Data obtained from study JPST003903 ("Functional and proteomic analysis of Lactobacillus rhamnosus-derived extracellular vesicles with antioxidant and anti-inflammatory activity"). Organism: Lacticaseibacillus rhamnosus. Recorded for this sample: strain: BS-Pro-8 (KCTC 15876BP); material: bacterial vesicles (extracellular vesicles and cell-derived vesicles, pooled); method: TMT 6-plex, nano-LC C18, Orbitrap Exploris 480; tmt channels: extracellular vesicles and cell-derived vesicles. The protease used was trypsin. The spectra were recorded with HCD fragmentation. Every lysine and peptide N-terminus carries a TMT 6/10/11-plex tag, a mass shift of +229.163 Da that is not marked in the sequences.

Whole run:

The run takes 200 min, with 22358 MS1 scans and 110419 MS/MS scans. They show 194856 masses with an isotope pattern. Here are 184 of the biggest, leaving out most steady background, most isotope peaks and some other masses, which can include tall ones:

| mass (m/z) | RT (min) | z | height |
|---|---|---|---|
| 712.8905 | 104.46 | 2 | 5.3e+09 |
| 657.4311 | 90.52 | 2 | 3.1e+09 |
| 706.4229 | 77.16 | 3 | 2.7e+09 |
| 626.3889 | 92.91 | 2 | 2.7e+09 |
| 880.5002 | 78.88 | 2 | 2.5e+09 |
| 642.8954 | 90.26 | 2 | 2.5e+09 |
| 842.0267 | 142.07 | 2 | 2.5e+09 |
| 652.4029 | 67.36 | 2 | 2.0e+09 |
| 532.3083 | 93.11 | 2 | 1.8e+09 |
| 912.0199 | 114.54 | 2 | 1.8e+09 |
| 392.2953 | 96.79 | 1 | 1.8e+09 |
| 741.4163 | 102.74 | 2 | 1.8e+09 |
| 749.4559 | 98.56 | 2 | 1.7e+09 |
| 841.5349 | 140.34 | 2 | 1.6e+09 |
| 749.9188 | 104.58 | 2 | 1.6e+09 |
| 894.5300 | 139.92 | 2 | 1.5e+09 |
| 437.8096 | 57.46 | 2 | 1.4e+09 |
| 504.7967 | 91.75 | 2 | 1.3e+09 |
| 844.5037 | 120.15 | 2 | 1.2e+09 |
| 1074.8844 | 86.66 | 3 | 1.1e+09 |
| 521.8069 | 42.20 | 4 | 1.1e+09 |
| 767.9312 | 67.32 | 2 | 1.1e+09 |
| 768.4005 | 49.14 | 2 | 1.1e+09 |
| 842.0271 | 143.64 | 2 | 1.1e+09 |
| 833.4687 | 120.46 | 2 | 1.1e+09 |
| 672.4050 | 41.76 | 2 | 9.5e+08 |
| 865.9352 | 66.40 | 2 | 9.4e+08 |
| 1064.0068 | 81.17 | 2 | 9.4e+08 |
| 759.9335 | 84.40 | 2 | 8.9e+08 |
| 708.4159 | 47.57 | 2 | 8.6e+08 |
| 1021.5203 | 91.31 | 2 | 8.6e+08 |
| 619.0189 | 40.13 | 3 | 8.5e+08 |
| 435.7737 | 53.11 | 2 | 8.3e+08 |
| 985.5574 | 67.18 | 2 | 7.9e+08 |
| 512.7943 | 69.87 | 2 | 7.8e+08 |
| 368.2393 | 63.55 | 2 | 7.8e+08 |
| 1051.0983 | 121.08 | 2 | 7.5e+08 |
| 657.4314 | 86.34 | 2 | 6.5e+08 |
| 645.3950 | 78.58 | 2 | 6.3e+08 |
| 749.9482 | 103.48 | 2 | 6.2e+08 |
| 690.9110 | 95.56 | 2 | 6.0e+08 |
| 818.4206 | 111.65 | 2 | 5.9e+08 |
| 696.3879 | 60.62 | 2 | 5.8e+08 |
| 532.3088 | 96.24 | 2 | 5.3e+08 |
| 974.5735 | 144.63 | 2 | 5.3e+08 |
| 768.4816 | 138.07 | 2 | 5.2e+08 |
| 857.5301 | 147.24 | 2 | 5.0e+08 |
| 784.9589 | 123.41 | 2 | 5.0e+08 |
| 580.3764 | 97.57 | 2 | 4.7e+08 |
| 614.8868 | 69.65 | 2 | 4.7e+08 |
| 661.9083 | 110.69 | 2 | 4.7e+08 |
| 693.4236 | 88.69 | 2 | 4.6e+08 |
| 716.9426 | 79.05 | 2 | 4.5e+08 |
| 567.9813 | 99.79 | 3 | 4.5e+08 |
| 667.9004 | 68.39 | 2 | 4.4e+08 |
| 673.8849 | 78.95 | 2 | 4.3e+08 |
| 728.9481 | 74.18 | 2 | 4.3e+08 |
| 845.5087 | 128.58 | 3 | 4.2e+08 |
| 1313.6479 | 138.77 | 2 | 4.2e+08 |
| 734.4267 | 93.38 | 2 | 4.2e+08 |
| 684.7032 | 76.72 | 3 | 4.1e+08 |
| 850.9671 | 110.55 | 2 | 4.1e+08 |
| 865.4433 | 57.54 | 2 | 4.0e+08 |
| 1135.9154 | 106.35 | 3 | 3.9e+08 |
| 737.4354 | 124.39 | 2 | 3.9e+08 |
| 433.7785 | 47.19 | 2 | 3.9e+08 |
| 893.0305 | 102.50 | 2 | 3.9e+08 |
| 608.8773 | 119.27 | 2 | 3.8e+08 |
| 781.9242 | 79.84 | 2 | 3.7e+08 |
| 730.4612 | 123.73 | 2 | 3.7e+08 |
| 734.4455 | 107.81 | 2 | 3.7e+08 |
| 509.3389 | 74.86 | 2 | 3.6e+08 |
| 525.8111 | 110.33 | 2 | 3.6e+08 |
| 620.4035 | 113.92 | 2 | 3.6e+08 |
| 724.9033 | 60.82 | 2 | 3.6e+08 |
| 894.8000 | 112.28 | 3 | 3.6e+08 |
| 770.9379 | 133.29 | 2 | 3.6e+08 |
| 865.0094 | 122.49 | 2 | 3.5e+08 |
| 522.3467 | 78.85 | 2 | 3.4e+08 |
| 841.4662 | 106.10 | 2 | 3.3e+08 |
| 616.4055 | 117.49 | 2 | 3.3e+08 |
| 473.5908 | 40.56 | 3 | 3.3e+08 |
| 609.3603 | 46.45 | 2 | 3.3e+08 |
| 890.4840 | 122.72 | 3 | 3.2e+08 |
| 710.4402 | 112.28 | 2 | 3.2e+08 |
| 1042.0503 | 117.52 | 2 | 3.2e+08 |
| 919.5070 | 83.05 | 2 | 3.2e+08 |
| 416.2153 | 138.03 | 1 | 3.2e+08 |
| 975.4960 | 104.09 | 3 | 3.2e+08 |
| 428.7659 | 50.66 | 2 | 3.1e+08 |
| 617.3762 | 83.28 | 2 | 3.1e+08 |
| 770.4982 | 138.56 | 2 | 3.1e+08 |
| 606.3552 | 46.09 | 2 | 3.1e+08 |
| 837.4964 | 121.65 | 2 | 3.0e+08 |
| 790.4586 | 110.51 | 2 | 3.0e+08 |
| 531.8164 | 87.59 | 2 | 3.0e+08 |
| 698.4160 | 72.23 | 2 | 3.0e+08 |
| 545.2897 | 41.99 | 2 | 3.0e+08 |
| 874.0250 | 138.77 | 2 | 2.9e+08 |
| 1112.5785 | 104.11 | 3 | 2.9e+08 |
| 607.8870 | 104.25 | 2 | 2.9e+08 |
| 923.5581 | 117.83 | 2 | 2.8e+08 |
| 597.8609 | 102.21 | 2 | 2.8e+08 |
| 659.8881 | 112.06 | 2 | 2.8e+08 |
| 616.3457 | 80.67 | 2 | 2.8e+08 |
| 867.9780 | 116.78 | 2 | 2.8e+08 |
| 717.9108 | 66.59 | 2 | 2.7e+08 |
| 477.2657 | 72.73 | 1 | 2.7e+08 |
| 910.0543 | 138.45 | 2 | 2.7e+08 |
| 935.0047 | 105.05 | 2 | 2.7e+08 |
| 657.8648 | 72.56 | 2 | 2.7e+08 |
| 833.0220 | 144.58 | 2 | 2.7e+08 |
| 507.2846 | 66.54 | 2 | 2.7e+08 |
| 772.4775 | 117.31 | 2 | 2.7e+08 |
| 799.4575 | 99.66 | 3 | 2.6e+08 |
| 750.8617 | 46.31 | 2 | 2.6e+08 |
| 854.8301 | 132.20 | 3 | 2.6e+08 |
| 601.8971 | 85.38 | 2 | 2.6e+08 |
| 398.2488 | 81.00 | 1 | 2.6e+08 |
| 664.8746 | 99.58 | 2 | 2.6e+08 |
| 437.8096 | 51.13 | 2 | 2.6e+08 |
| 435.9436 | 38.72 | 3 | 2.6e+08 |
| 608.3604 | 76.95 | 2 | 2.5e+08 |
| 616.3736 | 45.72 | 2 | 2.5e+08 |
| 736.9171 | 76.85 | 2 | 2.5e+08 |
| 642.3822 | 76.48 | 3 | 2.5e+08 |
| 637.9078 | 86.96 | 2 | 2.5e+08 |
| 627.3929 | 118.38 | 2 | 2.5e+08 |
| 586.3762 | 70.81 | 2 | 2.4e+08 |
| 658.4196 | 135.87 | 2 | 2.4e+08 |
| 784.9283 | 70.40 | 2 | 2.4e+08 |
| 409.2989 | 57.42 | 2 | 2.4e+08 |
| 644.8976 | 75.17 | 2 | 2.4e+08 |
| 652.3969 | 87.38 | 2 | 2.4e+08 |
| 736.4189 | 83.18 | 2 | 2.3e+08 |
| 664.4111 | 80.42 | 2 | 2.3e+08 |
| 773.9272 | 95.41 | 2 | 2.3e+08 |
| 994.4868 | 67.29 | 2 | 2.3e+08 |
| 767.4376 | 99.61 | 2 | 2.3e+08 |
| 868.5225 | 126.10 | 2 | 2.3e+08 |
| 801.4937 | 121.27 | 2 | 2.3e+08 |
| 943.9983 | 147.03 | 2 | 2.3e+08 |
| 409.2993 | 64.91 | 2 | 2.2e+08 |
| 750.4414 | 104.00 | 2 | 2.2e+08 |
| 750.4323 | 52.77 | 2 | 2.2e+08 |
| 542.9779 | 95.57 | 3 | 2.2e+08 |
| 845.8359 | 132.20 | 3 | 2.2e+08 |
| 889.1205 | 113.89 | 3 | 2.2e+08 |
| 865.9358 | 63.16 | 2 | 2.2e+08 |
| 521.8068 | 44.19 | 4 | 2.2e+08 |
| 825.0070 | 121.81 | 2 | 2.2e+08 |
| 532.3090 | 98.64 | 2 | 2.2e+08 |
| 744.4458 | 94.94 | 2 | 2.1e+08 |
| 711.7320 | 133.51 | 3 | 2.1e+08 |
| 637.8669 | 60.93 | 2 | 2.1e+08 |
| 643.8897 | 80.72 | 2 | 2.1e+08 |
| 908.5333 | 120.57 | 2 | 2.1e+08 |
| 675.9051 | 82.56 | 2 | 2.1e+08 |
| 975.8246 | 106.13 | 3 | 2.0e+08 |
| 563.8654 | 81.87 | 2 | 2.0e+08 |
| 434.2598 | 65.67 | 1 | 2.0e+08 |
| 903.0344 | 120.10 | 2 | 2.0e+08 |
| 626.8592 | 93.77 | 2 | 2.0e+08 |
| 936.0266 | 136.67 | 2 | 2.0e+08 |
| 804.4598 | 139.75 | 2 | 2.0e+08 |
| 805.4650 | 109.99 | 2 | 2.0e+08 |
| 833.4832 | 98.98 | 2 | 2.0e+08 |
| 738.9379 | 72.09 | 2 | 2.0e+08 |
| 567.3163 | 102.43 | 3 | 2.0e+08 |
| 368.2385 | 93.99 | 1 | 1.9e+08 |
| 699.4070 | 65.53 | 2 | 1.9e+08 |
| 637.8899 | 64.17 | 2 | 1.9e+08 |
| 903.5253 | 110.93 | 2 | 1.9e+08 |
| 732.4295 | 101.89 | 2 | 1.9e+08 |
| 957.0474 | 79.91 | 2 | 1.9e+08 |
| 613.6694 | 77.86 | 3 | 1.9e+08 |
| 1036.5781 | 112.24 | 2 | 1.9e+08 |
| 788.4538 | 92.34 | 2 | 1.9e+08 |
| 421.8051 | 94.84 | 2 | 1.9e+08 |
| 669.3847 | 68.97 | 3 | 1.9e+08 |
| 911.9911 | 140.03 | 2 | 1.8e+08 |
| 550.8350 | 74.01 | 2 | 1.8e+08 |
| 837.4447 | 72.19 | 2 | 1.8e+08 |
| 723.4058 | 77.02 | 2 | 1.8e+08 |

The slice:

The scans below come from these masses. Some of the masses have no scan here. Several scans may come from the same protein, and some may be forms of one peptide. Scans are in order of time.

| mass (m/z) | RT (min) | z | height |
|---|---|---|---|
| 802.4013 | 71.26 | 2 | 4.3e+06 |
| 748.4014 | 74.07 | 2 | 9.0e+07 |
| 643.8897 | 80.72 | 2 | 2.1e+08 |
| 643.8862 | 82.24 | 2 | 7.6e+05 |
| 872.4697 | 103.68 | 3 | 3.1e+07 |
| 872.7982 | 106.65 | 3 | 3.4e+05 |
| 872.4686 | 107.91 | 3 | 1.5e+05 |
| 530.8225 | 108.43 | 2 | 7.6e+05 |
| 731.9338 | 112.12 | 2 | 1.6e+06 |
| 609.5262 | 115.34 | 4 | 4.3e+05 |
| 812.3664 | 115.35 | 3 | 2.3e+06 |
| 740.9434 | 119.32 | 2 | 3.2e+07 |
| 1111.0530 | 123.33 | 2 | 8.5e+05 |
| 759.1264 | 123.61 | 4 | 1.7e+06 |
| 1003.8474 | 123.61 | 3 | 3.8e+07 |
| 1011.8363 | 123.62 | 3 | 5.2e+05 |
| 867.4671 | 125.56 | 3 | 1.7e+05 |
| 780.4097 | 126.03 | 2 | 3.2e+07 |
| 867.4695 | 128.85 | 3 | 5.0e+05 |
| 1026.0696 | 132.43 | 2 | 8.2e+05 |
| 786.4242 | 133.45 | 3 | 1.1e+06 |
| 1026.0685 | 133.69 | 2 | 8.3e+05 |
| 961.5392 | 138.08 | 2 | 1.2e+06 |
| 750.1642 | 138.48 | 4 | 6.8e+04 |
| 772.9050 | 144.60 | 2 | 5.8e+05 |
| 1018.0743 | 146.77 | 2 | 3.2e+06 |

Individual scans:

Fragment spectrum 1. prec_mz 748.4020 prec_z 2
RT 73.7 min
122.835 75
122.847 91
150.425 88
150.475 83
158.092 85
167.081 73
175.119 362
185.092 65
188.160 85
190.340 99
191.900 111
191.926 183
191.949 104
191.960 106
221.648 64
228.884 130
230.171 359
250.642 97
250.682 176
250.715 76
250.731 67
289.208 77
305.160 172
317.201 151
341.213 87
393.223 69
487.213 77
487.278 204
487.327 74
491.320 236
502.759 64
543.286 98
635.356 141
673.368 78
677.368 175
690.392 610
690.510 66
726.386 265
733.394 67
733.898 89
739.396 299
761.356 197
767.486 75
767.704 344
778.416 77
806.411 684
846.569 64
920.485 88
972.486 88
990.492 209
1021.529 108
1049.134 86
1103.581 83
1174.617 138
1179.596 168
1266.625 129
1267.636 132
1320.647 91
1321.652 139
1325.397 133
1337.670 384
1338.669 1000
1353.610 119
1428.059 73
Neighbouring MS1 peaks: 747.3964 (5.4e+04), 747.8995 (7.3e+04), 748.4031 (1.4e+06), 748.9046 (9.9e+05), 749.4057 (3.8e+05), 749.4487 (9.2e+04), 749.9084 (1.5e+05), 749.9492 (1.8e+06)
Fragment matches: [(158.092, "y1-NH3"), (175.119, "y1"), (230.171, "tag ion"), (289.208, "a1"), (305.160, "y2-NH3"), (317.201, "b1"), (393.223, "y3"), (502.759, "y9-NH3++"), (673.368, "y6-NH3"), (677.368, "b5"), (690.392, "y6"), (739.396, "p-H2O++"), (778.416, "a6"), (806.411, "b6"), (920.485, "y8"), (972.486, "b8-H2O"), (990.492, "b8"), (1021.529, "y9"), (1103.581, "b9"), (1174.617, "b10"), (1179.596, "y11")]
Ranked matches:
  SGTTTEPSIAFR, probability 0.99
Source protein: Glucose-6-phosphate isomerase (pgi, A0A171J9Z4)

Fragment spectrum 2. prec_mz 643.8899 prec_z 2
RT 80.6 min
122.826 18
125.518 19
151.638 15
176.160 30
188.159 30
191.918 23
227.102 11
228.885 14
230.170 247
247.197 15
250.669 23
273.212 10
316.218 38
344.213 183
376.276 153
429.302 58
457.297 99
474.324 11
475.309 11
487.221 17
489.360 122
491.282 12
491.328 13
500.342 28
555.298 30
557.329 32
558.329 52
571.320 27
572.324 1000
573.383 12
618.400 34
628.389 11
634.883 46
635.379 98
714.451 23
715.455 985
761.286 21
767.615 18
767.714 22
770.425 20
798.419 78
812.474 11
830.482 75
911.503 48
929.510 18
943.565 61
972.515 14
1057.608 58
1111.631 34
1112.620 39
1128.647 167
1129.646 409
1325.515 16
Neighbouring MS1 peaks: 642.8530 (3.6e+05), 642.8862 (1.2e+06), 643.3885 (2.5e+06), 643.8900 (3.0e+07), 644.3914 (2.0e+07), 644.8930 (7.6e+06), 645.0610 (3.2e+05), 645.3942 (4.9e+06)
Fragment matches: [(227.102, "int. PE"), (230.170, "tag ion"), (316.218, "a1"), (344.213, "b1"), (376.276, "y1"), (429.302, "a2"), (457.297, "b2"), (489.360, "y2"), (555.298, "b3-NH3"), (572.324, "b3"), (618.400, "y3"), (634.883, "p-H2O++"), (635.379, "p-NH3++"), (715.455, "y4"), (770.425, "a5"), (798.419, "b5"), (812.474, "y5-H2O"), (830.482, "y5"), (911.503, "b6"), (943.565, "y6")]
Ranked matches:
  NLDPELK, probability 0.99
Source protein: Glucose-6-phosphate isomerase (pgi, A0A171J9Z4)

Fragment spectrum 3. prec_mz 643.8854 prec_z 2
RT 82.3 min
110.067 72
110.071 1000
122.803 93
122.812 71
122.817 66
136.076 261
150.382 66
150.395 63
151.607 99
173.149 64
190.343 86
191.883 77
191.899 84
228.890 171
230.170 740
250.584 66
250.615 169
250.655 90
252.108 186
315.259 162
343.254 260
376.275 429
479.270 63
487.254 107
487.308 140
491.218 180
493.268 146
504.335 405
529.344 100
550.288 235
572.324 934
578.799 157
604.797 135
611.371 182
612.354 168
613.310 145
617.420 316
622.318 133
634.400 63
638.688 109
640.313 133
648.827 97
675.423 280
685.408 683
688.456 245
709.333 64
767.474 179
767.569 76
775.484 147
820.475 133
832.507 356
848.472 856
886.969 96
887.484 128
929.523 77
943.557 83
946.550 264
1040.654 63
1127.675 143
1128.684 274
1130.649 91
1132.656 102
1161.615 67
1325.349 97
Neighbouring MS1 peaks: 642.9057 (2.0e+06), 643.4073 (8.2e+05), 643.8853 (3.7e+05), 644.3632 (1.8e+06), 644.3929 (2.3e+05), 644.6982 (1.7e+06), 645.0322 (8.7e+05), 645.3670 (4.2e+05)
The same precursor as scan 2, but 2 min later. Shared peaks include scan 2's b3, y1 and y6.
Fragment matches: [(230.170, "tag ion"), (376.275, "y1"), (572.324, "b3"), (943.557, "y6")]
Ranked matches:
  NLDPELK, probability 0.75
  other, probability 0.25
Source protein: Glucose-6-phosphate isomerase (pgi, A0A171J9Z4), if the peptide is right
Another precursor seems to contribute: INDIYHNGSALQK, 3+, precursor 644.36. Ions: y2 504.335, y3 617.420, b4 685.408, y4 688.456, y5 775.484, y6 832.507, b5 848.472, y7 946.550

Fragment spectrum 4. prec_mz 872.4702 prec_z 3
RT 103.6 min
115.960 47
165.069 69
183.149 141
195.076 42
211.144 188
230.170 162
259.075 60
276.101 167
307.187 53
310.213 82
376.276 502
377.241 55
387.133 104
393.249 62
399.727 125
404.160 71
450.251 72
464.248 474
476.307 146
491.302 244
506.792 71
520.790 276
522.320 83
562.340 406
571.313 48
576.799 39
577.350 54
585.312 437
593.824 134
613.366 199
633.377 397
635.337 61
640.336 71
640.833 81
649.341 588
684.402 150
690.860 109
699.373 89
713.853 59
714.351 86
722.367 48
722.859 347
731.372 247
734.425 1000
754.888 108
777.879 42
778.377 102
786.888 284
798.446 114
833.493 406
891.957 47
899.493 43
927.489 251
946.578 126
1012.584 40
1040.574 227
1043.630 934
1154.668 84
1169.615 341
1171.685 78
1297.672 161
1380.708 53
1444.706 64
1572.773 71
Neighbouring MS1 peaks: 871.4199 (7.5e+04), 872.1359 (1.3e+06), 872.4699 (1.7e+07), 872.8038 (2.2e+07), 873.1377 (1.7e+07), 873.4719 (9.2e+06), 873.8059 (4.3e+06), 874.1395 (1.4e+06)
Fragment matches: [(183.149, "int. PL-CO"), (211.144, "int. PL"), (230.170, "tag ion"), (276.101, "int. QM[Oxidation]"), (307.187, "b3++"), (310.213, "int. PLV"), (376.276, "y1"), (377.241, "b1"), (399.727, "b5++"), (404.160, "int. QM[Oxidation]Q"), (464.248, "b6++"), (476.307, "b2"), (491.302, "y2"), (520.790, "b7++"), (522.320, "y8++"), (562.340, "y3"), (576.799, "b8-NH3++"), (585.312, "b8++"), (613.366, "b3"), (633.377, "y4"), (640.336, "b9-H2O++"), (640.833, "b9-NH3++"), (649.341, "b9++"), (684.402, "b4"), (713.853, "b10-H2O++"), (714.351, "b10-NH3++"), (722.859, "b10++"), (734.425, "y5"), (777.879, "b11-H2O++"), (778.377, "b11-NH3++"), (786.888, "b11++"), (798.446, "b5"), (833.493, "y6"), (891.957, "b13++"), (899.493, "a6"), (927.489, "b6"), (946.578, "y7"), (1012.584, "a7"), (1040.574, "b7"), (1043.630, "y8"), (1154.668, "y9-NH3"), (1169.615, "b8"), (1171.685, "y9"), (1297.672, "b9"), (1380.708, "b10-CH4SO"), (1444.706, "b10"), (1572.773, "b11")]
Ranked matches:
  FVHANELEQM[Oxidation]QPLVTAADK, probability 0.99
Source protein: Glucose-6-phosphate isomerase (pgi, A0A171J9Z4)

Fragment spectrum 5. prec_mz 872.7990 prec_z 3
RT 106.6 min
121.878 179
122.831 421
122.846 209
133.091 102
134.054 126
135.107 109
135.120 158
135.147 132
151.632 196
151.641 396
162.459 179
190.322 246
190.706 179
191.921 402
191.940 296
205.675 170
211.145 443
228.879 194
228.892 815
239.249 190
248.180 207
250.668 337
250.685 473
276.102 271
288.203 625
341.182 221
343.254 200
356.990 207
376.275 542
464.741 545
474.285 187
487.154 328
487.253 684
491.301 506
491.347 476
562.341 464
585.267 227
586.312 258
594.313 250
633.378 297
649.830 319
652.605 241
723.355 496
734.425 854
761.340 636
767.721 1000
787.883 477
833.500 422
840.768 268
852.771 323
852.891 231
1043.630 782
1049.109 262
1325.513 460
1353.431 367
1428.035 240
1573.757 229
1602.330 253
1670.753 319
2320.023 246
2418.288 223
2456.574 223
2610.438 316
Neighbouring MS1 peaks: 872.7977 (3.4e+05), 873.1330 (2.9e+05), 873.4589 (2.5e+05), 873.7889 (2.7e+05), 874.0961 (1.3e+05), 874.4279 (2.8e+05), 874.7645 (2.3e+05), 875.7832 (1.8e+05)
Compared with scan 4, this peptide measures about 0.99 Da heavier. Recurring here: scan 4's y1, y2, y3, y4, y5, y6 and y8. Shifted by that mass, divided by the ion's charge: scan 4's b6++ to 464.741, b9++ to 649.830, b10++ to 723.355, b11 to 1573.757.
Fragment matches: [(376.275, "y1"), (464.741, "b6++"), (491.301, "y2"), (562.341, "y3"), (633.378, "y4"), (649.830, "b9++"), (723.355, "b10++"), (734.425, "y5"), (833.500, "y6"), (1043.630, "y8"), (1573.757, "b11")]
Ranked matches:
  FVHAN[Deamidated]ELEQM[Oxidation]QPLVTAADK, probability 0.85
  other, probability 0.15
Source protein: Glucose-6-phosphate isomerase (pgi, A0A171J9Z4)

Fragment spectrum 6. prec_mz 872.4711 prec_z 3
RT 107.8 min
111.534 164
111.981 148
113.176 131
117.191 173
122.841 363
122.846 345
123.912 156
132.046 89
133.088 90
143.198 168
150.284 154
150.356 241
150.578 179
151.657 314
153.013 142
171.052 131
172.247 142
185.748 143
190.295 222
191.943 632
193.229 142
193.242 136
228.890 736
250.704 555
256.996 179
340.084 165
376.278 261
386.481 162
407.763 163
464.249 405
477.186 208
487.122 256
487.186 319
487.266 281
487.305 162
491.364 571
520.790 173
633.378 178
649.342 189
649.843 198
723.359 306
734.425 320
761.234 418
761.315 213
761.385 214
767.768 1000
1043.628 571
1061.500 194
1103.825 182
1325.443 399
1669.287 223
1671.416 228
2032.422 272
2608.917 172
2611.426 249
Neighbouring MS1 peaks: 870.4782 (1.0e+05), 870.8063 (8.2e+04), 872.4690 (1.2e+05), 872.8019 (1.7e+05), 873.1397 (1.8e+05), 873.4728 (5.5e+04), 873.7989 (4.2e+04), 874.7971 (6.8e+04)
The same precursor as scan 4, but 4 min later. Shared peaks include scan 4's b6++, b7++, b9++, y1, y4, y5 and y8.
Fragment matches: [(376.278, "y1"), (464.249, "b6++"), (520.790, "b7++"), (633.378, "y4"), (649.342, "b9++"), (649.843, "b9++ iso1"), (734.425, "y5"), (1043.628, "y8")]
Ranked matches:
  FVHANELEQM[Oxidation]QPLVTAADK, probability 0.90
Source protein: Glucose-6-phosphate isomerase (pgi, A0A171J9Z4)

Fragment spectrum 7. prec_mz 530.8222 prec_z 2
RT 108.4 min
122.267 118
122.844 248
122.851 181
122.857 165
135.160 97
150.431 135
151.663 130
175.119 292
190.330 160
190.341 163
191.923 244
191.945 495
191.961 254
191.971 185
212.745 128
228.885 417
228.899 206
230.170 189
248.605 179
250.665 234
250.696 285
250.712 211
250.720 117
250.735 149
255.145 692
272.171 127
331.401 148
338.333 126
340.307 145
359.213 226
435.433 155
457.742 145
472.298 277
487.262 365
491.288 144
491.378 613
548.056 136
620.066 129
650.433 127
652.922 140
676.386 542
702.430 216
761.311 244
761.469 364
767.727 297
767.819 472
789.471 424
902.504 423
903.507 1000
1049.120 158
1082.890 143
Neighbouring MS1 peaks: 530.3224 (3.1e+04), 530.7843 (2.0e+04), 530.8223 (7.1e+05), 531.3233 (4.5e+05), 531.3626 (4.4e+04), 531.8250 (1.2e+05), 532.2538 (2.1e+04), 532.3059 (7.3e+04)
Fragment matches: [(175.119, "y1"), (230.170, "tag ion"), (255.145, "y2-NH3"), (272.171, "y2"), (359.213, "b1"), (472.298, "b2"), (676.386, "b4"), (702.430, "y6"), (789.471, "b5")]
Ranked matches:
  ELFGLPR, probability 0.55
  other, probability 0.45
Source protein: Mannonate dehydratase (uxuA, A0AAQ2RZ88), if the peptide is right

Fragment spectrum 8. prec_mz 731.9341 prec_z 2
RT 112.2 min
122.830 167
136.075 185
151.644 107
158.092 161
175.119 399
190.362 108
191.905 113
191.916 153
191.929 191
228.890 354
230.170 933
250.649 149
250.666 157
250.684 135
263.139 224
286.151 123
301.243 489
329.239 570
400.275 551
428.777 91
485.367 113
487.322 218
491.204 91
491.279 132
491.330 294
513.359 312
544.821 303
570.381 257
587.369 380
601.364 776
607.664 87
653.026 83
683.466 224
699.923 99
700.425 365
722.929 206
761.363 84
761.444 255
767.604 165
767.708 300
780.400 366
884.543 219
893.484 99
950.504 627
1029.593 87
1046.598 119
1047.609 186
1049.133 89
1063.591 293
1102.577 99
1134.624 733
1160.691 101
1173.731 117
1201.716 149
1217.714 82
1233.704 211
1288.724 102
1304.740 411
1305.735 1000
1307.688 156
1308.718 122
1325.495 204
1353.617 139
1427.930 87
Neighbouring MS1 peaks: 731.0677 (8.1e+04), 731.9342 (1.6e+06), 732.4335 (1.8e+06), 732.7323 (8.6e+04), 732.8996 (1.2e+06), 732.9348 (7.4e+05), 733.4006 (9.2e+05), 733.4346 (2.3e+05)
Fragment matches: [(136.075, "imm Y"), (158.092, "y1-NH3"), (175.119, "y1"), (230.170, "tag ion"), (286.151, "y3-NH3"), (301.243, "a1"), (329.239, "b1"), (400.275, "b2"), (485.367, "a3"), (513.359, "b3"), (570.381, "b4"), (683.466, "b5"), (722.929, "p-H2O++"), (780.400, "y8"), (884.543, "b8"), (893.484, "y9"), (950.504, "y10"), (1029.593, "b9-H2O"), (1047.609, "b9"), (1063.591, "y11"), (1134.624, "y12"), (1160.691, "b10"), (1217.714, "b11")]
Ranked matches:
  VAIGIGGSYLGAR, probability 0.99
Source protein: Glucose-6-phosphate isomerase (pgi, A0A171J9Z4)

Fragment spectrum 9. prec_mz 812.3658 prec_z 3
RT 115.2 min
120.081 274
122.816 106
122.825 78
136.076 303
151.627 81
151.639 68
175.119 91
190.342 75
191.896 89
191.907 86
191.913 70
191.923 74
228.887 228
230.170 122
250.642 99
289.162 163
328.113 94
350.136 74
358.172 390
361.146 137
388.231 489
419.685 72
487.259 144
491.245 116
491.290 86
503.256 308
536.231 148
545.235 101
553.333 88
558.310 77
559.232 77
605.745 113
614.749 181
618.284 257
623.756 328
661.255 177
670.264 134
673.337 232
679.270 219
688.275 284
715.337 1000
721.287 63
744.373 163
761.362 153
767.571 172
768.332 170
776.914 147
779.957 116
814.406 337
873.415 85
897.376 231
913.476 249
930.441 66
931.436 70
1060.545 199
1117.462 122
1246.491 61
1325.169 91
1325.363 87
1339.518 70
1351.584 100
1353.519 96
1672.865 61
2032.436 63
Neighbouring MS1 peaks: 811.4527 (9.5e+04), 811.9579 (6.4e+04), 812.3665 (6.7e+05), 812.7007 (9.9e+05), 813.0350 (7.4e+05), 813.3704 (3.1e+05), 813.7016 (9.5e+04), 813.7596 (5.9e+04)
Fragment matches: [(120.081, "imm F"), (136.076, "imm Y"), (175.119, "y1"), (230.170, "tag ion"), (289.162, "y3"), (328.113, "int. PDD"), (350.136, "int. GYE"), (358.172, "y7++"), (388.231, "y4"), (503.256, "y5"), (558.310, "b3"), (618.284, "y6"), (673.337, "b4"), (715.337, "y7"), (744.373, "b5"), (814.406, "y8"), (897.376, "b6"), (913.476, "y9"), (1060.545, "y10"), (1117.462, "b8"), (1246.491, "b9")]
Ranked matches:
  QEADAEGYEEFVVPDDVGGR plus an aluminium ion in place of three protons (+23.958 Da), site not determined, probability 0.90
Source protein: Glucose-6-phosphate isomerase (pgi, A0A171J9Z4)

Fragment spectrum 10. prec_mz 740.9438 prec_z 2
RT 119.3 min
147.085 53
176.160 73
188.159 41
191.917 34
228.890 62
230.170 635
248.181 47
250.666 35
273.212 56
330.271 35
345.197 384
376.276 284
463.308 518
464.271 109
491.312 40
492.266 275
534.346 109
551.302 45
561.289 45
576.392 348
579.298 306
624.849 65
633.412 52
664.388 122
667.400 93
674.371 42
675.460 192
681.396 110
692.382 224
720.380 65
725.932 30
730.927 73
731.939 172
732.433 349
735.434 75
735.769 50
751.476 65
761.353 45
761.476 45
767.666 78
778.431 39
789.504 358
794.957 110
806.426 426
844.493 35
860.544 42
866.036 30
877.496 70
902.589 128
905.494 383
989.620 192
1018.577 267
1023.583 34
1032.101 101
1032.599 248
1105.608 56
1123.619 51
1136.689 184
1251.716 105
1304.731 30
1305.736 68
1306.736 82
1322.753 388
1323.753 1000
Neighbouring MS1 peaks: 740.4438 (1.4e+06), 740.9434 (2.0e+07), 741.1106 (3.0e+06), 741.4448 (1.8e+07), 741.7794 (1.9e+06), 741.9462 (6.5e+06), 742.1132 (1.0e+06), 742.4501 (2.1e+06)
Fragment matches: [(230.170, "tag ion"), (345.197, "b1"), (376.276, "y1"), (463.308, "y2"), (464.271, "a2"), (492.266, "b2"), (551.302, "a3"), (561.289, "b3-H2O"), (576.392, "y3"), (579.298, "b3"), (664.388, "a4"), (674.371, "b4-H2O"), (675.460, "y4"), (692.382, "b4"), (731.939, "p-H2O++"), (732.433, "p-NH3++"), (778.431, "a5"), (789.504, "y5"), (806.426, "b5"), (877.496, "a6"), (902.589, "y6"), (905.494, "b6"), (989.620, "y7"), (1018.577, "b7"), (1105.608, "b8"), (1136.689, "y8")]
Ranked matches:
  DFSINVISK, probability 0.99
Source protein: Glucose-6-phosphate isomerase (pgi, A0A171J9Z4)
Another precursor seems to contribute: FDIDKNGIVQVSAK, 3+, precursor 741.11. Ions: y3 534.346, y4 633.412, b4 720.380, y5 761.476, y6 860.544

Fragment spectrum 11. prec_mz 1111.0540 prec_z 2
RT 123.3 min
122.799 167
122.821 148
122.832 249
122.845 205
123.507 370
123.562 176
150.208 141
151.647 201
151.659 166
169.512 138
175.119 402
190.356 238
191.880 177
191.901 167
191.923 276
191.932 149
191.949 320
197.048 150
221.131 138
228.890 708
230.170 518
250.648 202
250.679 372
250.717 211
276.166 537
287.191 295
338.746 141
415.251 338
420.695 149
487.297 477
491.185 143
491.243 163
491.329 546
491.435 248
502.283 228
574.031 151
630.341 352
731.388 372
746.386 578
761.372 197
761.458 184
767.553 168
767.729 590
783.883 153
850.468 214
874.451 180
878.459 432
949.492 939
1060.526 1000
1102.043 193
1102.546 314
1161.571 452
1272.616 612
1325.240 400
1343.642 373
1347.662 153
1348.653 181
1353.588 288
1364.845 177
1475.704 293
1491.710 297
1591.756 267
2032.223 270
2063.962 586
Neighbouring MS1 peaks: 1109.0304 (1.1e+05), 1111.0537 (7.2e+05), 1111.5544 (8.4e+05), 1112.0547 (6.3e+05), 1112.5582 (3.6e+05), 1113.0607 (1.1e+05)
Fragment matches: [(175.119, "y1"), (230.170, "tag ion"), (276.166, "y2"), (287.191, "b1"), (415.251, "b3"), (502.283, "b4"), (630.341, "b5"), (731.388, "b6"), (746.386, "y6"), (850.468, "a7"), (874.451, "y7"), (878.459, "b7"), (949.492, "b8"), (1060.526, "y8"), (1102.043, "p-H2O++"), (1102.546, "p-NH3++"), (1161.571, "b10"), (1272.616, "y10"), (1343.642, "y11"), (1347.662, "b11"), (1475.704, "b12"), (1591.756, "y13")]
Ranked matches:
  GGASQTFAPDWQPMLETR, probability 0.99
Source protein: Alanine-phosphoribitol ligase (BWR10_05350, A0AAX0K4L0)

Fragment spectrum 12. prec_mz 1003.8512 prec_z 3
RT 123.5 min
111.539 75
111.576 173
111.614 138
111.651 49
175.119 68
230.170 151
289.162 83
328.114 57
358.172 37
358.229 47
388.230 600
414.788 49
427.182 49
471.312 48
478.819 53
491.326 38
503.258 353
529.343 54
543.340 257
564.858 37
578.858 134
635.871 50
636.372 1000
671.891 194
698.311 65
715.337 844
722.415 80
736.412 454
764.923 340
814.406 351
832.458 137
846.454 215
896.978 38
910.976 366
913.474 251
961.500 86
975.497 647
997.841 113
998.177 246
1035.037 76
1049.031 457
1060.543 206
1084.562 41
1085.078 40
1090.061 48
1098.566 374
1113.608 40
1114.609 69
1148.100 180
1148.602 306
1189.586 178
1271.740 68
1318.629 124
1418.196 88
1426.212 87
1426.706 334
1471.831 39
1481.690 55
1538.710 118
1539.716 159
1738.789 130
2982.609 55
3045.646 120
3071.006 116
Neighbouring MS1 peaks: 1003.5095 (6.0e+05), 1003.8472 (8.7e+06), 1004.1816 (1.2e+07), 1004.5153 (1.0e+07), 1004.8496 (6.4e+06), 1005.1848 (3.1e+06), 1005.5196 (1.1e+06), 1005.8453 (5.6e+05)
Against scan 9, this peptide measures about 574.46 Da heavier. The peaks in common include scan 9's y3, y4, y5, y7, y7++, y8, y9 and y10.
Fragment matches: [(175.119, "y1"), (230.170, "tag ion"), (289.162, "y3"), (328.114, "int. PDD"), (358.172, "y7++"), (358.229, "b2"), (388.230, "y4"), (414.788, "b4++"), (427.182, "int. VPDD"), (471.312, "b3"), (478.819, "b5++"), (503.258, "y5"), (543.340, "b6++"), (578.858, "b7++"), (636.372, "b8++"), (671.891, "b9++"), (698.311, "y7-NH3"), (715.337, "y7"), (736.412, "b10++"), (764.923, "b11++"), (814.406, "y8"), (846.454, "b12++"), (910.976, "b13++"), (913.474, "y9"), (975.497, "b14++"), (997.841, "p-H2O+++"), (998.177, "p-NH3+++"), (1049.031, "b15++"), (1060.543, "y10"), (1090.061, "b16-NH3++"), (1098.566, "b16++"), (1148.100, "b17++"), (1148.602, "b17++ iso1"), (1189.586, "y11"), (1271.740, "b8"), (1318.629, "y12"), (1481.690, "y13"), (1538.710, "y14"), (1539.716, "y14 iso1"), (1738.789, "y16")]
Ranked matches:
  GALKQEADAEGYEEFVVPDDVGGR, probability 0.99
Source protein: Glucose-6-phosphate isomerase (pgi, A0A171J9Z4)

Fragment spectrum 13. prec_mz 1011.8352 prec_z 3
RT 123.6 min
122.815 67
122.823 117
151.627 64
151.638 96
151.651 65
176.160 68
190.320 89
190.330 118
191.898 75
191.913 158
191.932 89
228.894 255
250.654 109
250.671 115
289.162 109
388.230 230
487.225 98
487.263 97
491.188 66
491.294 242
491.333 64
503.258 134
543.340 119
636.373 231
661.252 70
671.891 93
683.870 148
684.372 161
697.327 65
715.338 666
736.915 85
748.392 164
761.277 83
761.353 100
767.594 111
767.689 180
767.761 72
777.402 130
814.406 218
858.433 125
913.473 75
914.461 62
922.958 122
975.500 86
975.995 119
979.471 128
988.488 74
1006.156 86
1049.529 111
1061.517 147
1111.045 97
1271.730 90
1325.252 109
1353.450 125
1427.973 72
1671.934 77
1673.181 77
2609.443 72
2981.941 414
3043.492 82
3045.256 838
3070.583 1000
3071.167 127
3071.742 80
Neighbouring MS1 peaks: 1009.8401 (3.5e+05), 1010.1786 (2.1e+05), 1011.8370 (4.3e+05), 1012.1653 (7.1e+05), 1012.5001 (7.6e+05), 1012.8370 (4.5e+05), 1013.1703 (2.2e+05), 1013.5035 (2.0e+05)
Compared with scan 12, the neutral mass is about 23.95 Da heavier. The peaks in common include scan 12's b8++, b9++, y3, y4, y5, y7, y8 and y9. Shifted by that mass, divided by the ion's charge: that scan's b10++ to 748.392, b12++ to 858.433, b13++ to 922.958.
Fragment matches: [(289.162, "y3"), (388.230, "y4"), (503.258, "y5"), (543.340, "b6++"), (636.373, "b8++"), (671.891, "b9++"), (697.327, "y7-H2O"), (715.338, "y7"), (748.392, "b10++"), (761.353, "y14-NH3++"), (814.406, "y8"), (858.433, "b12++"), (913.473, "y9"), (922.958, "b13++"), (1006.156, "p-NH3+++"), (1271.730, "b8")]
Ranked matches:
  GALKQEADAEGYEEFVVPDDVGGR with an aluminium ion in place of three protons (+23.958 Da) (unlocalised), probability 0.90
Source protein: Glucose-6-phosphate isomerase (pgi, A0A171J9Z4)

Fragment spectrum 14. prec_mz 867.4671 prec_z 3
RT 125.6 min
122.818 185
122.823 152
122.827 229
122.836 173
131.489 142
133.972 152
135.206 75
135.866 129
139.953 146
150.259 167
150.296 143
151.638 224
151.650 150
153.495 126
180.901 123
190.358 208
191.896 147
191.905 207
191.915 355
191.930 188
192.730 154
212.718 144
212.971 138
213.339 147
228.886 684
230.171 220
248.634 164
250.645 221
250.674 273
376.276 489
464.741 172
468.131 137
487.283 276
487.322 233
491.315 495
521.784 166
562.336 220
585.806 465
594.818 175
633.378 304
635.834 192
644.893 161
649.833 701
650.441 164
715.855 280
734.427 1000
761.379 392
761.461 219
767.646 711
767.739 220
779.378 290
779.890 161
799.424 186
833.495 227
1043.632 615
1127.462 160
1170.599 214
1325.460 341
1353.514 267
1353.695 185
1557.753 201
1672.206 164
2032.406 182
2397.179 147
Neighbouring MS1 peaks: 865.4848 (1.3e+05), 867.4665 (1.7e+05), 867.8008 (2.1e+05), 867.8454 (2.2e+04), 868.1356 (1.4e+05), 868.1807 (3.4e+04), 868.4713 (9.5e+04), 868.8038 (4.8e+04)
Against scan 5, this peptide measures about 16.00 Da lighter. Recurring here: scan 5's b6++, b9++, y1, y3, y4, y5, y6 and y8. Moved by the same mass: that scan's b11 to 1557.753.
Fragment matches: [(230.171, "tag ion"), (376.276, "y1"), (464.741, "b6++"), (562.336, "y3"), (585.806, "b8++"), (633.378, "y4"), (649.833, "b9++"), (734.427, "y5"), (779.378, "b11++"), (799.424, "b5"), (833.495, "y6"), (1043.632, "y8"), (1170.599, "b8"), (1557.753, "b11")]
Ranked matches:
  FVHAN[Deamidated]ELEQMQPLVTAADK, probability 0.95
Source protein: Glucose-6-phosphate isomerase (pgi, A0A171J9Z4)

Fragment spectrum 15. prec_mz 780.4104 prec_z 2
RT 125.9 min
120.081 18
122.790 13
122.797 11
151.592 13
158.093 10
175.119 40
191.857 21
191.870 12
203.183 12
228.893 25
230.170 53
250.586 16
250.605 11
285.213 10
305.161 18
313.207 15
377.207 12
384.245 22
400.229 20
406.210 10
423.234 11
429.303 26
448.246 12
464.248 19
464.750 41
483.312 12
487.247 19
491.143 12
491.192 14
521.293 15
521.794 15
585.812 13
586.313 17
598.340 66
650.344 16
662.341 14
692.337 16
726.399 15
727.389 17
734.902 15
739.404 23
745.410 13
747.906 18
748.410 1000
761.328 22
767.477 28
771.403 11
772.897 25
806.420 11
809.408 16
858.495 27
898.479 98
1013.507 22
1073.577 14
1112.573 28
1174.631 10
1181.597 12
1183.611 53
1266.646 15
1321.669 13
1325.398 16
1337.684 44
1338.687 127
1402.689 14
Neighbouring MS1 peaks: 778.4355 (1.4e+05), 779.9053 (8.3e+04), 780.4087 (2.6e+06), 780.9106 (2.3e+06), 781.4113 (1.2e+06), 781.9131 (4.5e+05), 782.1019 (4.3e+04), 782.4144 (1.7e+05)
Fragment matches: [(120.081, "imm F"), (158.093, "y1-NH3"), (175.119, "y1"), (230.170, "tag ion"), (305.161, "y2-NH3"), (377.207, "b1"), (384.245, "b2-CH4SO"), (406.210, "y3-NH3"), (423.234, "y3"), (448.246, "b2"), (483.312, "b3-CH4SO"), (598.340, "b4-CH4SO"), (662.341, "b4"), (745.410, "b5-CH4SO"), (748.410, "p-CH4SO++"), (771.403, "p-H2O++"), (809.408, "b5"), (858.495, "b6-CH4SO"), (898.479, "y7"), (1013.507, "y8"), (1073.577, "b8-CH4SO"), (1112.573, "y9"), (1174.631, "b9-CH4SO"), (1183.611, "y10")]
Ranked matches:
  M[Oxidation]AVDFLSQTFR, probability 0.99
Source protein: Glucose-6-phosphate isomerase (pgi, A0A171J9Z4)

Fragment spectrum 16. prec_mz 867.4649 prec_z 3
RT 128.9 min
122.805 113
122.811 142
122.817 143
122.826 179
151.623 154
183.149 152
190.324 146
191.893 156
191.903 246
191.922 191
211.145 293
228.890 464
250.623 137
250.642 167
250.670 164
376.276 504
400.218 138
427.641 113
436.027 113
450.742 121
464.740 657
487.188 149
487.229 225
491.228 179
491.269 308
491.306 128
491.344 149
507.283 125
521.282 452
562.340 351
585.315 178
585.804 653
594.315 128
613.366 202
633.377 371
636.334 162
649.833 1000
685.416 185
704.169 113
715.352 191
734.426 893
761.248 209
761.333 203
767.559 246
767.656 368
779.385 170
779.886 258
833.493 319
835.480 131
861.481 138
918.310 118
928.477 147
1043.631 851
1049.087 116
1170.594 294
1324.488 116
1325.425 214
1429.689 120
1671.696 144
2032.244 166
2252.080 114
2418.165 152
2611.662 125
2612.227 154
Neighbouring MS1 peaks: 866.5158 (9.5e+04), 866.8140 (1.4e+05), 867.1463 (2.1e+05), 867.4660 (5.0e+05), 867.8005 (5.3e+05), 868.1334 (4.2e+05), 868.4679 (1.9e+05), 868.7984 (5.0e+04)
The same precursor as scan 14, but 3 min later. Recurring here: that scan's b9++, b11++, y1, y3, y4, y5, y6 and y8.
Fragment matches: [(183.149, "int. PL-CO"), (211.145, "int. PL"), (376.276, "y1"), (400.218, "b5++"), (464.740, "b6++"), (491.306, "y2"), (521.282, "b7++"), (562.340, "y3"), (585.804, "b8++"), (613.366, "b3"), (633.377, "y4"), (649.833, "b9++"), (715.352, "b10++"), (734.426, "y5"), (779.385, "b11++"), (779.886, "b11++ iso1"), (833.493, "y6"), (928.477, "b6"), (1043.631, "y8"), (1170.594, "b8"), (1429.689, "b10")]
Ranked matches:
  FVHAN[Deamidated]ELEQMQPLVTAADK, probability 0.95
Source protein: Glucose-6-phosphate isomerase (pgi, A0A171J9Z4)

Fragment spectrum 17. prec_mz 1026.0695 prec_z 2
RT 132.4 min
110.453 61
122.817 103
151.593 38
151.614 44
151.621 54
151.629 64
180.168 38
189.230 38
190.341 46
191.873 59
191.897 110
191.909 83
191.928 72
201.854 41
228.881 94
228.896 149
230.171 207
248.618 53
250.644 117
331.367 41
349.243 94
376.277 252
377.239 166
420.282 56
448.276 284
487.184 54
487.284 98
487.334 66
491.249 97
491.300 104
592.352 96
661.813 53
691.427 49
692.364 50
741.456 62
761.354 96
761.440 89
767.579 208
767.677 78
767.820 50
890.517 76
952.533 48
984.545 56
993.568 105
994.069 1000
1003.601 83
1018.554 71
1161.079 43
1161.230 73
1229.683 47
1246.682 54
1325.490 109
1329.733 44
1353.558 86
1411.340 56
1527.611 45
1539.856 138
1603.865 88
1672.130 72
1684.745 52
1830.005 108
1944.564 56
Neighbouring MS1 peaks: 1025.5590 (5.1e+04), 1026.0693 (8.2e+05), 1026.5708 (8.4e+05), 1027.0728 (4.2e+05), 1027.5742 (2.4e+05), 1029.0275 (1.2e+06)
Fragment matches: [(230.171, "tag ion"), (349.243, "a1"), (376.277, "y1"), (377.239, "b1"), (420.282, "a2"), (448.276, "b2"), (491.300, "y2"), (592.352, "y3"), (691.427, "y4"), (692.364, "b4"), (741.456, "b5-CH4SO"), (890.517, "y6"), (994.069, "p-CH4SO++"), (1003.601, "y7"), (1246.682, "y9"), (1539.856, "y12-CH4SO"), (1603.865, "y12")]
Ranked matches:
  FAPM[Oxidation]IQDLAQVTDK, probability 0.99
Source protein: Alanine-phosphoribitol ligase (BWR10_05350, A0AAX0K4L0)

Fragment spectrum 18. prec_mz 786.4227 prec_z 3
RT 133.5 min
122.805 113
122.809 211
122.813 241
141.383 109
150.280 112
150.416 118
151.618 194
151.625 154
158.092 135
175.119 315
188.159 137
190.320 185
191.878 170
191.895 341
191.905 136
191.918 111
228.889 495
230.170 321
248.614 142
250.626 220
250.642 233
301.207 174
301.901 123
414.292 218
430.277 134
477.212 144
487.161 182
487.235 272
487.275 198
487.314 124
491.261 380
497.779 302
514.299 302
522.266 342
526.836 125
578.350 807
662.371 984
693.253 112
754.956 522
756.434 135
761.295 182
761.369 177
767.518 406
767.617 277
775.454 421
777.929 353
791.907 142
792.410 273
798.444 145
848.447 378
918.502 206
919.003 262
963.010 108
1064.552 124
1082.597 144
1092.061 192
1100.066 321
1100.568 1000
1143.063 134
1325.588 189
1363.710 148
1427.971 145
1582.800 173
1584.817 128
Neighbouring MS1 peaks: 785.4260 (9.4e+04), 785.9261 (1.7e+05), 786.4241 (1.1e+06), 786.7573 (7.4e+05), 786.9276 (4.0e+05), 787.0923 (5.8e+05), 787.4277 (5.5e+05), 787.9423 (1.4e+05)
Fragment matches: [(158.092, "y1-NH3"), (175.119, "y1"), (230.170, "tag ion"), (497.779, "y6++"), (522.266, "y4"), (662.371, "b4"), (775.454, "b5"), (791.907, "y11++"), (848.447, "y12++"), (918.502, "b12++"), (919.003, "b12++ iso1"), (1363.710, "b10"), (1582.800, "y11")]
Ranked matches:
  GFLDLPVNYDKDEFAR, probability 0.90
Source protein: Glucose-6-phosphate isomerase (pgi, A0A171J9Z4)

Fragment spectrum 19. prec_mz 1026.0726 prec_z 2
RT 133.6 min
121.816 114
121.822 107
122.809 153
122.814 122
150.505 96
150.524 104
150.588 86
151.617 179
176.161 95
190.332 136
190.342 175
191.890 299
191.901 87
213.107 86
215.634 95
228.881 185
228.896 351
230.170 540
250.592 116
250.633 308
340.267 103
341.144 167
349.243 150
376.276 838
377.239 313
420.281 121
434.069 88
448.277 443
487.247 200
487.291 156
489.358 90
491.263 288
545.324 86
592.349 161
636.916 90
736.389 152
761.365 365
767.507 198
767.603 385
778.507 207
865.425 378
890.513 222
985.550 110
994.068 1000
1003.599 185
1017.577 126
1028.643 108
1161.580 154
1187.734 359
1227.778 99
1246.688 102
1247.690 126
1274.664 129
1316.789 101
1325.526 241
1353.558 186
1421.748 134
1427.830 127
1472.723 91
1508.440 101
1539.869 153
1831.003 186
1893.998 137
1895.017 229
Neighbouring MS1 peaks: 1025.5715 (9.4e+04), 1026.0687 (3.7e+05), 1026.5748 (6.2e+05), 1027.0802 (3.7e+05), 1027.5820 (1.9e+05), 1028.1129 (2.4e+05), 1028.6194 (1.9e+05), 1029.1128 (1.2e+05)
Same precursor as scan 17. The peaks in common include scan 17's b1, b2, y1, y3, y6, y7 and y9.
Fragment matches: [(230.170, "tag ion"), (349.243, "a1"), (376.276, "y1"), (377.239, "b1"), (420.281, "a2"), (448.277, "b2"), (545.324, "b3"), (592.349, "y3"), (890.513, "y6"), (994.068, "p-CH4SO++"), (1003.599, "y7"), (1246.688, "y9"), (1247.690, "y9 iso1"), (1539.869, "y12-CH4SO")]
Ranked matches:
  FAPM[Oxidation]IQDLAQVTDK, probability 0.99
Source protein: Alanine-phosphoribitol ligase (BWR10_05350, A0AAX0K4L0)

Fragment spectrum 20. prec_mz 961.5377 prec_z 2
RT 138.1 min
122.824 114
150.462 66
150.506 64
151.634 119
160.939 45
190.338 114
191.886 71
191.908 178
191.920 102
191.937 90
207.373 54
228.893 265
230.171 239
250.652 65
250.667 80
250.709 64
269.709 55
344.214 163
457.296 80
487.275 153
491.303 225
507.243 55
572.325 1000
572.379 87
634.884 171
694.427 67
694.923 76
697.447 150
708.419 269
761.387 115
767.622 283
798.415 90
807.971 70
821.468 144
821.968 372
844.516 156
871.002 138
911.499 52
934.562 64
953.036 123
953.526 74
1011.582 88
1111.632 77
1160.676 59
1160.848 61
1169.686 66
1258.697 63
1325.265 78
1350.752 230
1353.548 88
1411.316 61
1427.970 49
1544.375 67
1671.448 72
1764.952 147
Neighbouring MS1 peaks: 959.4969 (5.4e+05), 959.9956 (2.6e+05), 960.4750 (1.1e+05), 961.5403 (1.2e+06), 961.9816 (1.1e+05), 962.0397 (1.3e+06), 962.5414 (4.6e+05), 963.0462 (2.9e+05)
Compared with scan 2, the neutral mass is about 635.30 Da heavier. Recurring here: that scan's b1, b2, b3, b5 and b6. Moved by the same mass: scan 2's y4 to 1350.752 (y9 here).
Fragment matches: [(230.171, "tag ion"), (344.214, "b1"), (457.296, "b2"), (507.243, "y4"), (572.325, "b3"), (634.884, "b7++"), (697.447, "int. PELK"), (708.419, "b8++"), (798.415, "b5"), (821.468, "b10++"), (844.516, "int. PELKF"), (871.002, "b11++"), (911.499, "b6"), (1350.752, "y9")]
Ranked matches:
  NLDPELKFPEVY, probability 0.99
Source protein: Glucose-6-phosphate isomerase (pgi, A0A171J9Z4)

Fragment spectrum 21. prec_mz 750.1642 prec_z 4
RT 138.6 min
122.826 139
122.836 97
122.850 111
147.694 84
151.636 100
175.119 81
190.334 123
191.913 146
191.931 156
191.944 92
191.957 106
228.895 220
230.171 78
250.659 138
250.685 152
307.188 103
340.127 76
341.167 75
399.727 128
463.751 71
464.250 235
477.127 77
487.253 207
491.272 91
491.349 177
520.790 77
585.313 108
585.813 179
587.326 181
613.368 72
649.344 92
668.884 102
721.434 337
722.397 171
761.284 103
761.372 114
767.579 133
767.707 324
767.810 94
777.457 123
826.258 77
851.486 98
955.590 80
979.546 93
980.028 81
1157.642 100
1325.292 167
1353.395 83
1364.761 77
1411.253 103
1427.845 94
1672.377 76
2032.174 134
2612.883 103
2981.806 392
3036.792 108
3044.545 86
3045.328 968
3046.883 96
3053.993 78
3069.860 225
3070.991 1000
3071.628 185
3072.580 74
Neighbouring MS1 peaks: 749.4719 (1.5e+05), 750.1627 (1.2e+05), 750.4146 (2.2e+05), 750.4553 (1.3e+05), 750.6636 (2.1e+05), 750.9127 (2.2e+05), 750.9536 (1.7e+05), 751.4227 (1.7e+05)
Relative to scan 6, the neutral mass is about 382.24 Da heavier. Shared peaks include scan 6's b6++, b7++ and b9++.
Fragment matches: [(175.119, "y1"), (230.171, "tag ion"), (307.188, "b3++"), (399.727, "b5++"), (464.250, "b6++"), (520.790, "b7++"), (585.313, "b8++"), (613.368, "b3"), (649.344, "b9++"), (721.434, "y11++"), (979.546, "y15++")]
Ranked matches:
  FVHANELEQMQPLVTAADKELR, probability 0.90
Source protein: Glucose-6-phosphate isomerase (pgi, A0A171J9Z4)

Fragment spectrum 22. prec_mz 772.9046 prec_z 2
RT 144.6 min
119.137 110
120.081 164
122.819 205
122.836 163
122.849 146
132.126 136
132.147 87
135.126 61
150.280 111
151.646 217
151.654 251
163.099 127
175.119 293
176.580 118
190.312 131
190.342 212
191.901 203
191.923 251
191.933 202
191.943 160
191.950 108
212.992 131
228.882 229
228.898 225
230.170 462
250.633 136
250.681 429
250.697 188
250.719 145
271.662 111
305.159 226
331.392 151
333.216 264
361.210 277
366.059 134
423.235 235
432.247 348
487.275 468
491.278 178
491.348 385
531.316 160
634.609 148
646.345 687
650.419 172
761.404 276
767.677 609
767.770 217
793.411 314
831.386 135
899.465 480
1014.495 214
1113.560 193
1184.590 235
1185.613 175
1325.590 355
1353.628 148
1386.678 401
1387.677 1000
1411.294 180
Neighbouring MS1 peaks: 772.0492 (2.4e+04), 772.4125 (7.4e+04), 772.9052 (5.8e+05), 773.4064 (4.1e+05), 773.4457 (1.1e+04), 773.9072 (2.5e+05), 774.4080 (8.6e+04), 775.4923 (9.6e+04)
Fragment matches: [(120.081, "imm F"), (175.119, "y1"), (230.170, "tag ion"), (305.159, "y2-NH3"), (333.216, "a1"), (361.210, "b1"), (423.235, "y3"), (432.247, "b2"), (531.316, "b3"), (646.345, "b4"), (793.411, "b5"), (899.465, "y7"), (1014.495, "y8"), (1113.560, "y9"), (1184.590, "y10")]
Ranked matches:
  MAVDFLSQ[Deamidated]TFR, probability 0.95
Source protein: Glucose-6-phosphate isomerase (pgi, A0A171J9Z4)

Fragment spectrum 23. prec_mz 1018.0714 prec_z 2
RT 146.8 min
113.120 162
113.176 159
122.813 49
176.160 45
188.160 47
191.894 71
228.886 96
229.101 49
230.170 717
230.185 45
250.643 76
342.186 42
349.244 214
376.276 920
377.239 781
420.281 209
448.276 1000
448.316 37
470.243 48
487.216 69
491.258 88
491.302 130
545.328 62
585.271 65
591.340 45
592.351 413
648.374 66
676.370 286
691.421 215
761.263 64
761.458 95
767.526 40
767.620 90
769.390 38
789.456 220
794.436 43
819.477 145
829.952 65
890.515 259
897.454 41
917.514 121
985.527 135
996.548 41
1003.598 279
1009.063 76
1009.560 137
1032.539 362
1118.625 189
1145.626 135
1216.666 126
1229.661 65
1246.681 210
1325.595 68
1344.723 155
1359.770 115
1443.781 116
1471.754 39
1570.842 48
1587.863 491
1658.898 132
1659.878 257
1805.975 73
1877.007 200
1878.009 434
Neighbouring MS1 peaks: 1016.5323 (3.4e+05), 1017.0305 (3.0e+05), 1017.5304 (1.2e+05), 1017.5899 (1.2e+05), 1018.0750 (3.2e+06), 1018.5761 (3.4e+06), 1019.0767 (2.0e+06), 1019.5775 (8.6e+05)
Relative to scan 17, this peptide measures about 16.00 Da lighter. Recurring here: scan 17's b2, y1, y2, y3, y4, y6, y7 and y9. Shifted by that mass: that scan's b4 to 676.370, y12 to 1587.863.
Fragment matches: [(229.101, "int. PM"), (230.170, "tag ion"), (342.186, "int. PMI"), (349.244, "a1"), (376.276, "y1"), (377.239, "b1"), (420.281, "a2"), (448.276, "b2"), (470.243, "int. PMIQ"), (491.302, "y2"), (545.328, "b3"), (585.271, "int. PMIQD"), (592.351, "y3"), (648.374, "a4"), (676.370, "b4"), (691.421, "y4"), (761.458, "a5"), (789.456, "b5"), (794.436, "y12++"), (819.477, "y5"), (829.952, "y13++"), (890.515, "y6"), (917.514, "b6"), (1003.598, "y7"), (1009.063, "p-H2O++"), (1009.560, "p-NH3++"), (1032.539, "b7"), (1118.625, "y8"), (1145.626, "b8"), (1216.666, "b9"), (1229.661, "y9-NH3"), (1246.681, "y9"), (1344.723, "b10"), (1359.770, "y10"), (1443.781, "b11"), (1570.842, "y12-NH3"), (1587.863, "y12"), (1658.898, "y13")]
Ranked matches:
  FAPMIQDLAQVTDK, probability 0.99
Source protein: Alanine-phosphoribitol ligase (BWR10_05350, A0AAX0K4L0)

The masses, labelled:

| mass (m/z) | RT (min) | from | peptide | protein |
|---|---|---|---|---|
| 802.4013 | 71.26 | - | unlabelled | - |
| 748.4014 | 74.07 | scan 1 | SGTTTEPSIAFR | pgi |
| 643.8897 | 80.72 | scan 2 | NLDPELK | pgi |
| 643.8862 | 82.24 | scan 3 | NLDPELK (uncertain) | pgi, if the peptide is right |
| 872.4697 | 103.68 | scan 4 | FVHANELEQM[Oxidation]QPLVTAADK | pgi |
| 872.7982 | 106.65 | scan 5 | FVHAN[Deamidated]ELEQM[Oxidation]QPLVTAADK | pgi |
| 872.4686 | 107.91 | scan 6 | FVHANELEQM[Oxidation]QPLVTAADK | pgi |
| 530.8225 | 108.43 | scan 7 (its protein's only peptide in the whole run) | ELFGLPR (uncertain) | uxuA, if the peptide is right (rests on one peptide) |
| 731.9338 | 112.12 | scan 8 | VAIGIGGSYLGAR | pgi |
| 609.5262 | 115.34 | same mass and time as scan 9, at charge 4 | QEADAEGYEEFVVPDDVGGR, carrying an aluminium ion in place of three protons (+23.958 Da) at an undetermined site | pgi |
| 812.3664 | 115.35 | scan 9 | QEADAEGYEEFVVPDDVGGR + an aluminium ion in place of three protons (+23.958 Da) (site open) | pgi |
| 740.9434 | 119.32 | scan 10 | DFSINVISK | pgi |
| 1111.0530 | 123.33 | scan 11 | GGASQTFAPDWQPMLETR | Alanine-phosphoribitol ligase (A0AAX0K4L0) |
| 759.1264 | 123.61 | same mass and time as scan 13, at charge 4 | GALKQEADAEGYEEFVVPDDVGGR + an aluminium ion in place of three protons (+23.958 Da) (site open) | pgi |
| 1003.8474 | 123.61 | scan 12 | GALKQEADAEGYEEFVVPDDVGGR | pgi |
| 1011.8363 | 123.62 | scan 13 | GALKQEADAEGYEEFVVPDDVGGR and an aluminium ion in place of three protons (+23.958 Da), position not fixed by the fragments | pgi |
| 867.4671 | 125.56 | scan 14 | FVHAN[Deamidated]ELEQMQPLVTAADK | pgi |
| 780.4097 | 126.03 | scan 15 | M[Oxidation]AVDFLSQTFR | pgi |
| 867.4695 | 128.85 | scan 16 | FVHAN[Deamidated]ELEQMQPLVTAADK | pgi |
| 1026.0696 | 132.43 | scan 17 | FAPM[Oxidation]IQDLAQVTDK | Alanine-phosphoribitol ligase (A0AAX0K4L0) |
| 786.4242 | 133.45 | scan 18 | GFLDLPVNYDKDEFAR | pgi |
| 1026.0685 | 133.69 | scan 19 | FAPM[Oxidation]IQDLAQVTDK | Alanine-phosphoribitol ligase (A0AAX0K4L0) |
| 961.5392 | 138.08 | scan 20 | NLDPELKFPEVY | pgi |
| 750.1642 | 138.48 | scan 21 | FVHANELEQMQPLVTAADKELR | pgi |
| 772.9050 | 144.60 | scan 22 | MAVDFLSQ[Deamidated]TFR | pgi |
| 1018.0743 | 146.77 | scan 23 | FAPMIQDLAQVTDK | Alanine-phosphoribitol ligase (A0AAX0K4L0) |

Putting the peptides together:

- Scans 1, 2, 4, 5, 6, 8, 9, 10, 12, 13, 14, 15, 16, 18, 20, 21 and 22: 11 peptides of Glucose-6-phosphate isomerase (pgi, A0A171J9Z4). These scans cover residues 14-35, 46-61, 77-112, 134-154 and 182-205 of its 446 residues. Scan 3 may belong here too.
- Scans 11, 17, 19 and 23: 2 peptides of Alanine-phosphoribitol ligase (BWR10_05350, A0AAX0K4L0). These scans cover residues 125-138 and 245-262 of its 305 residues.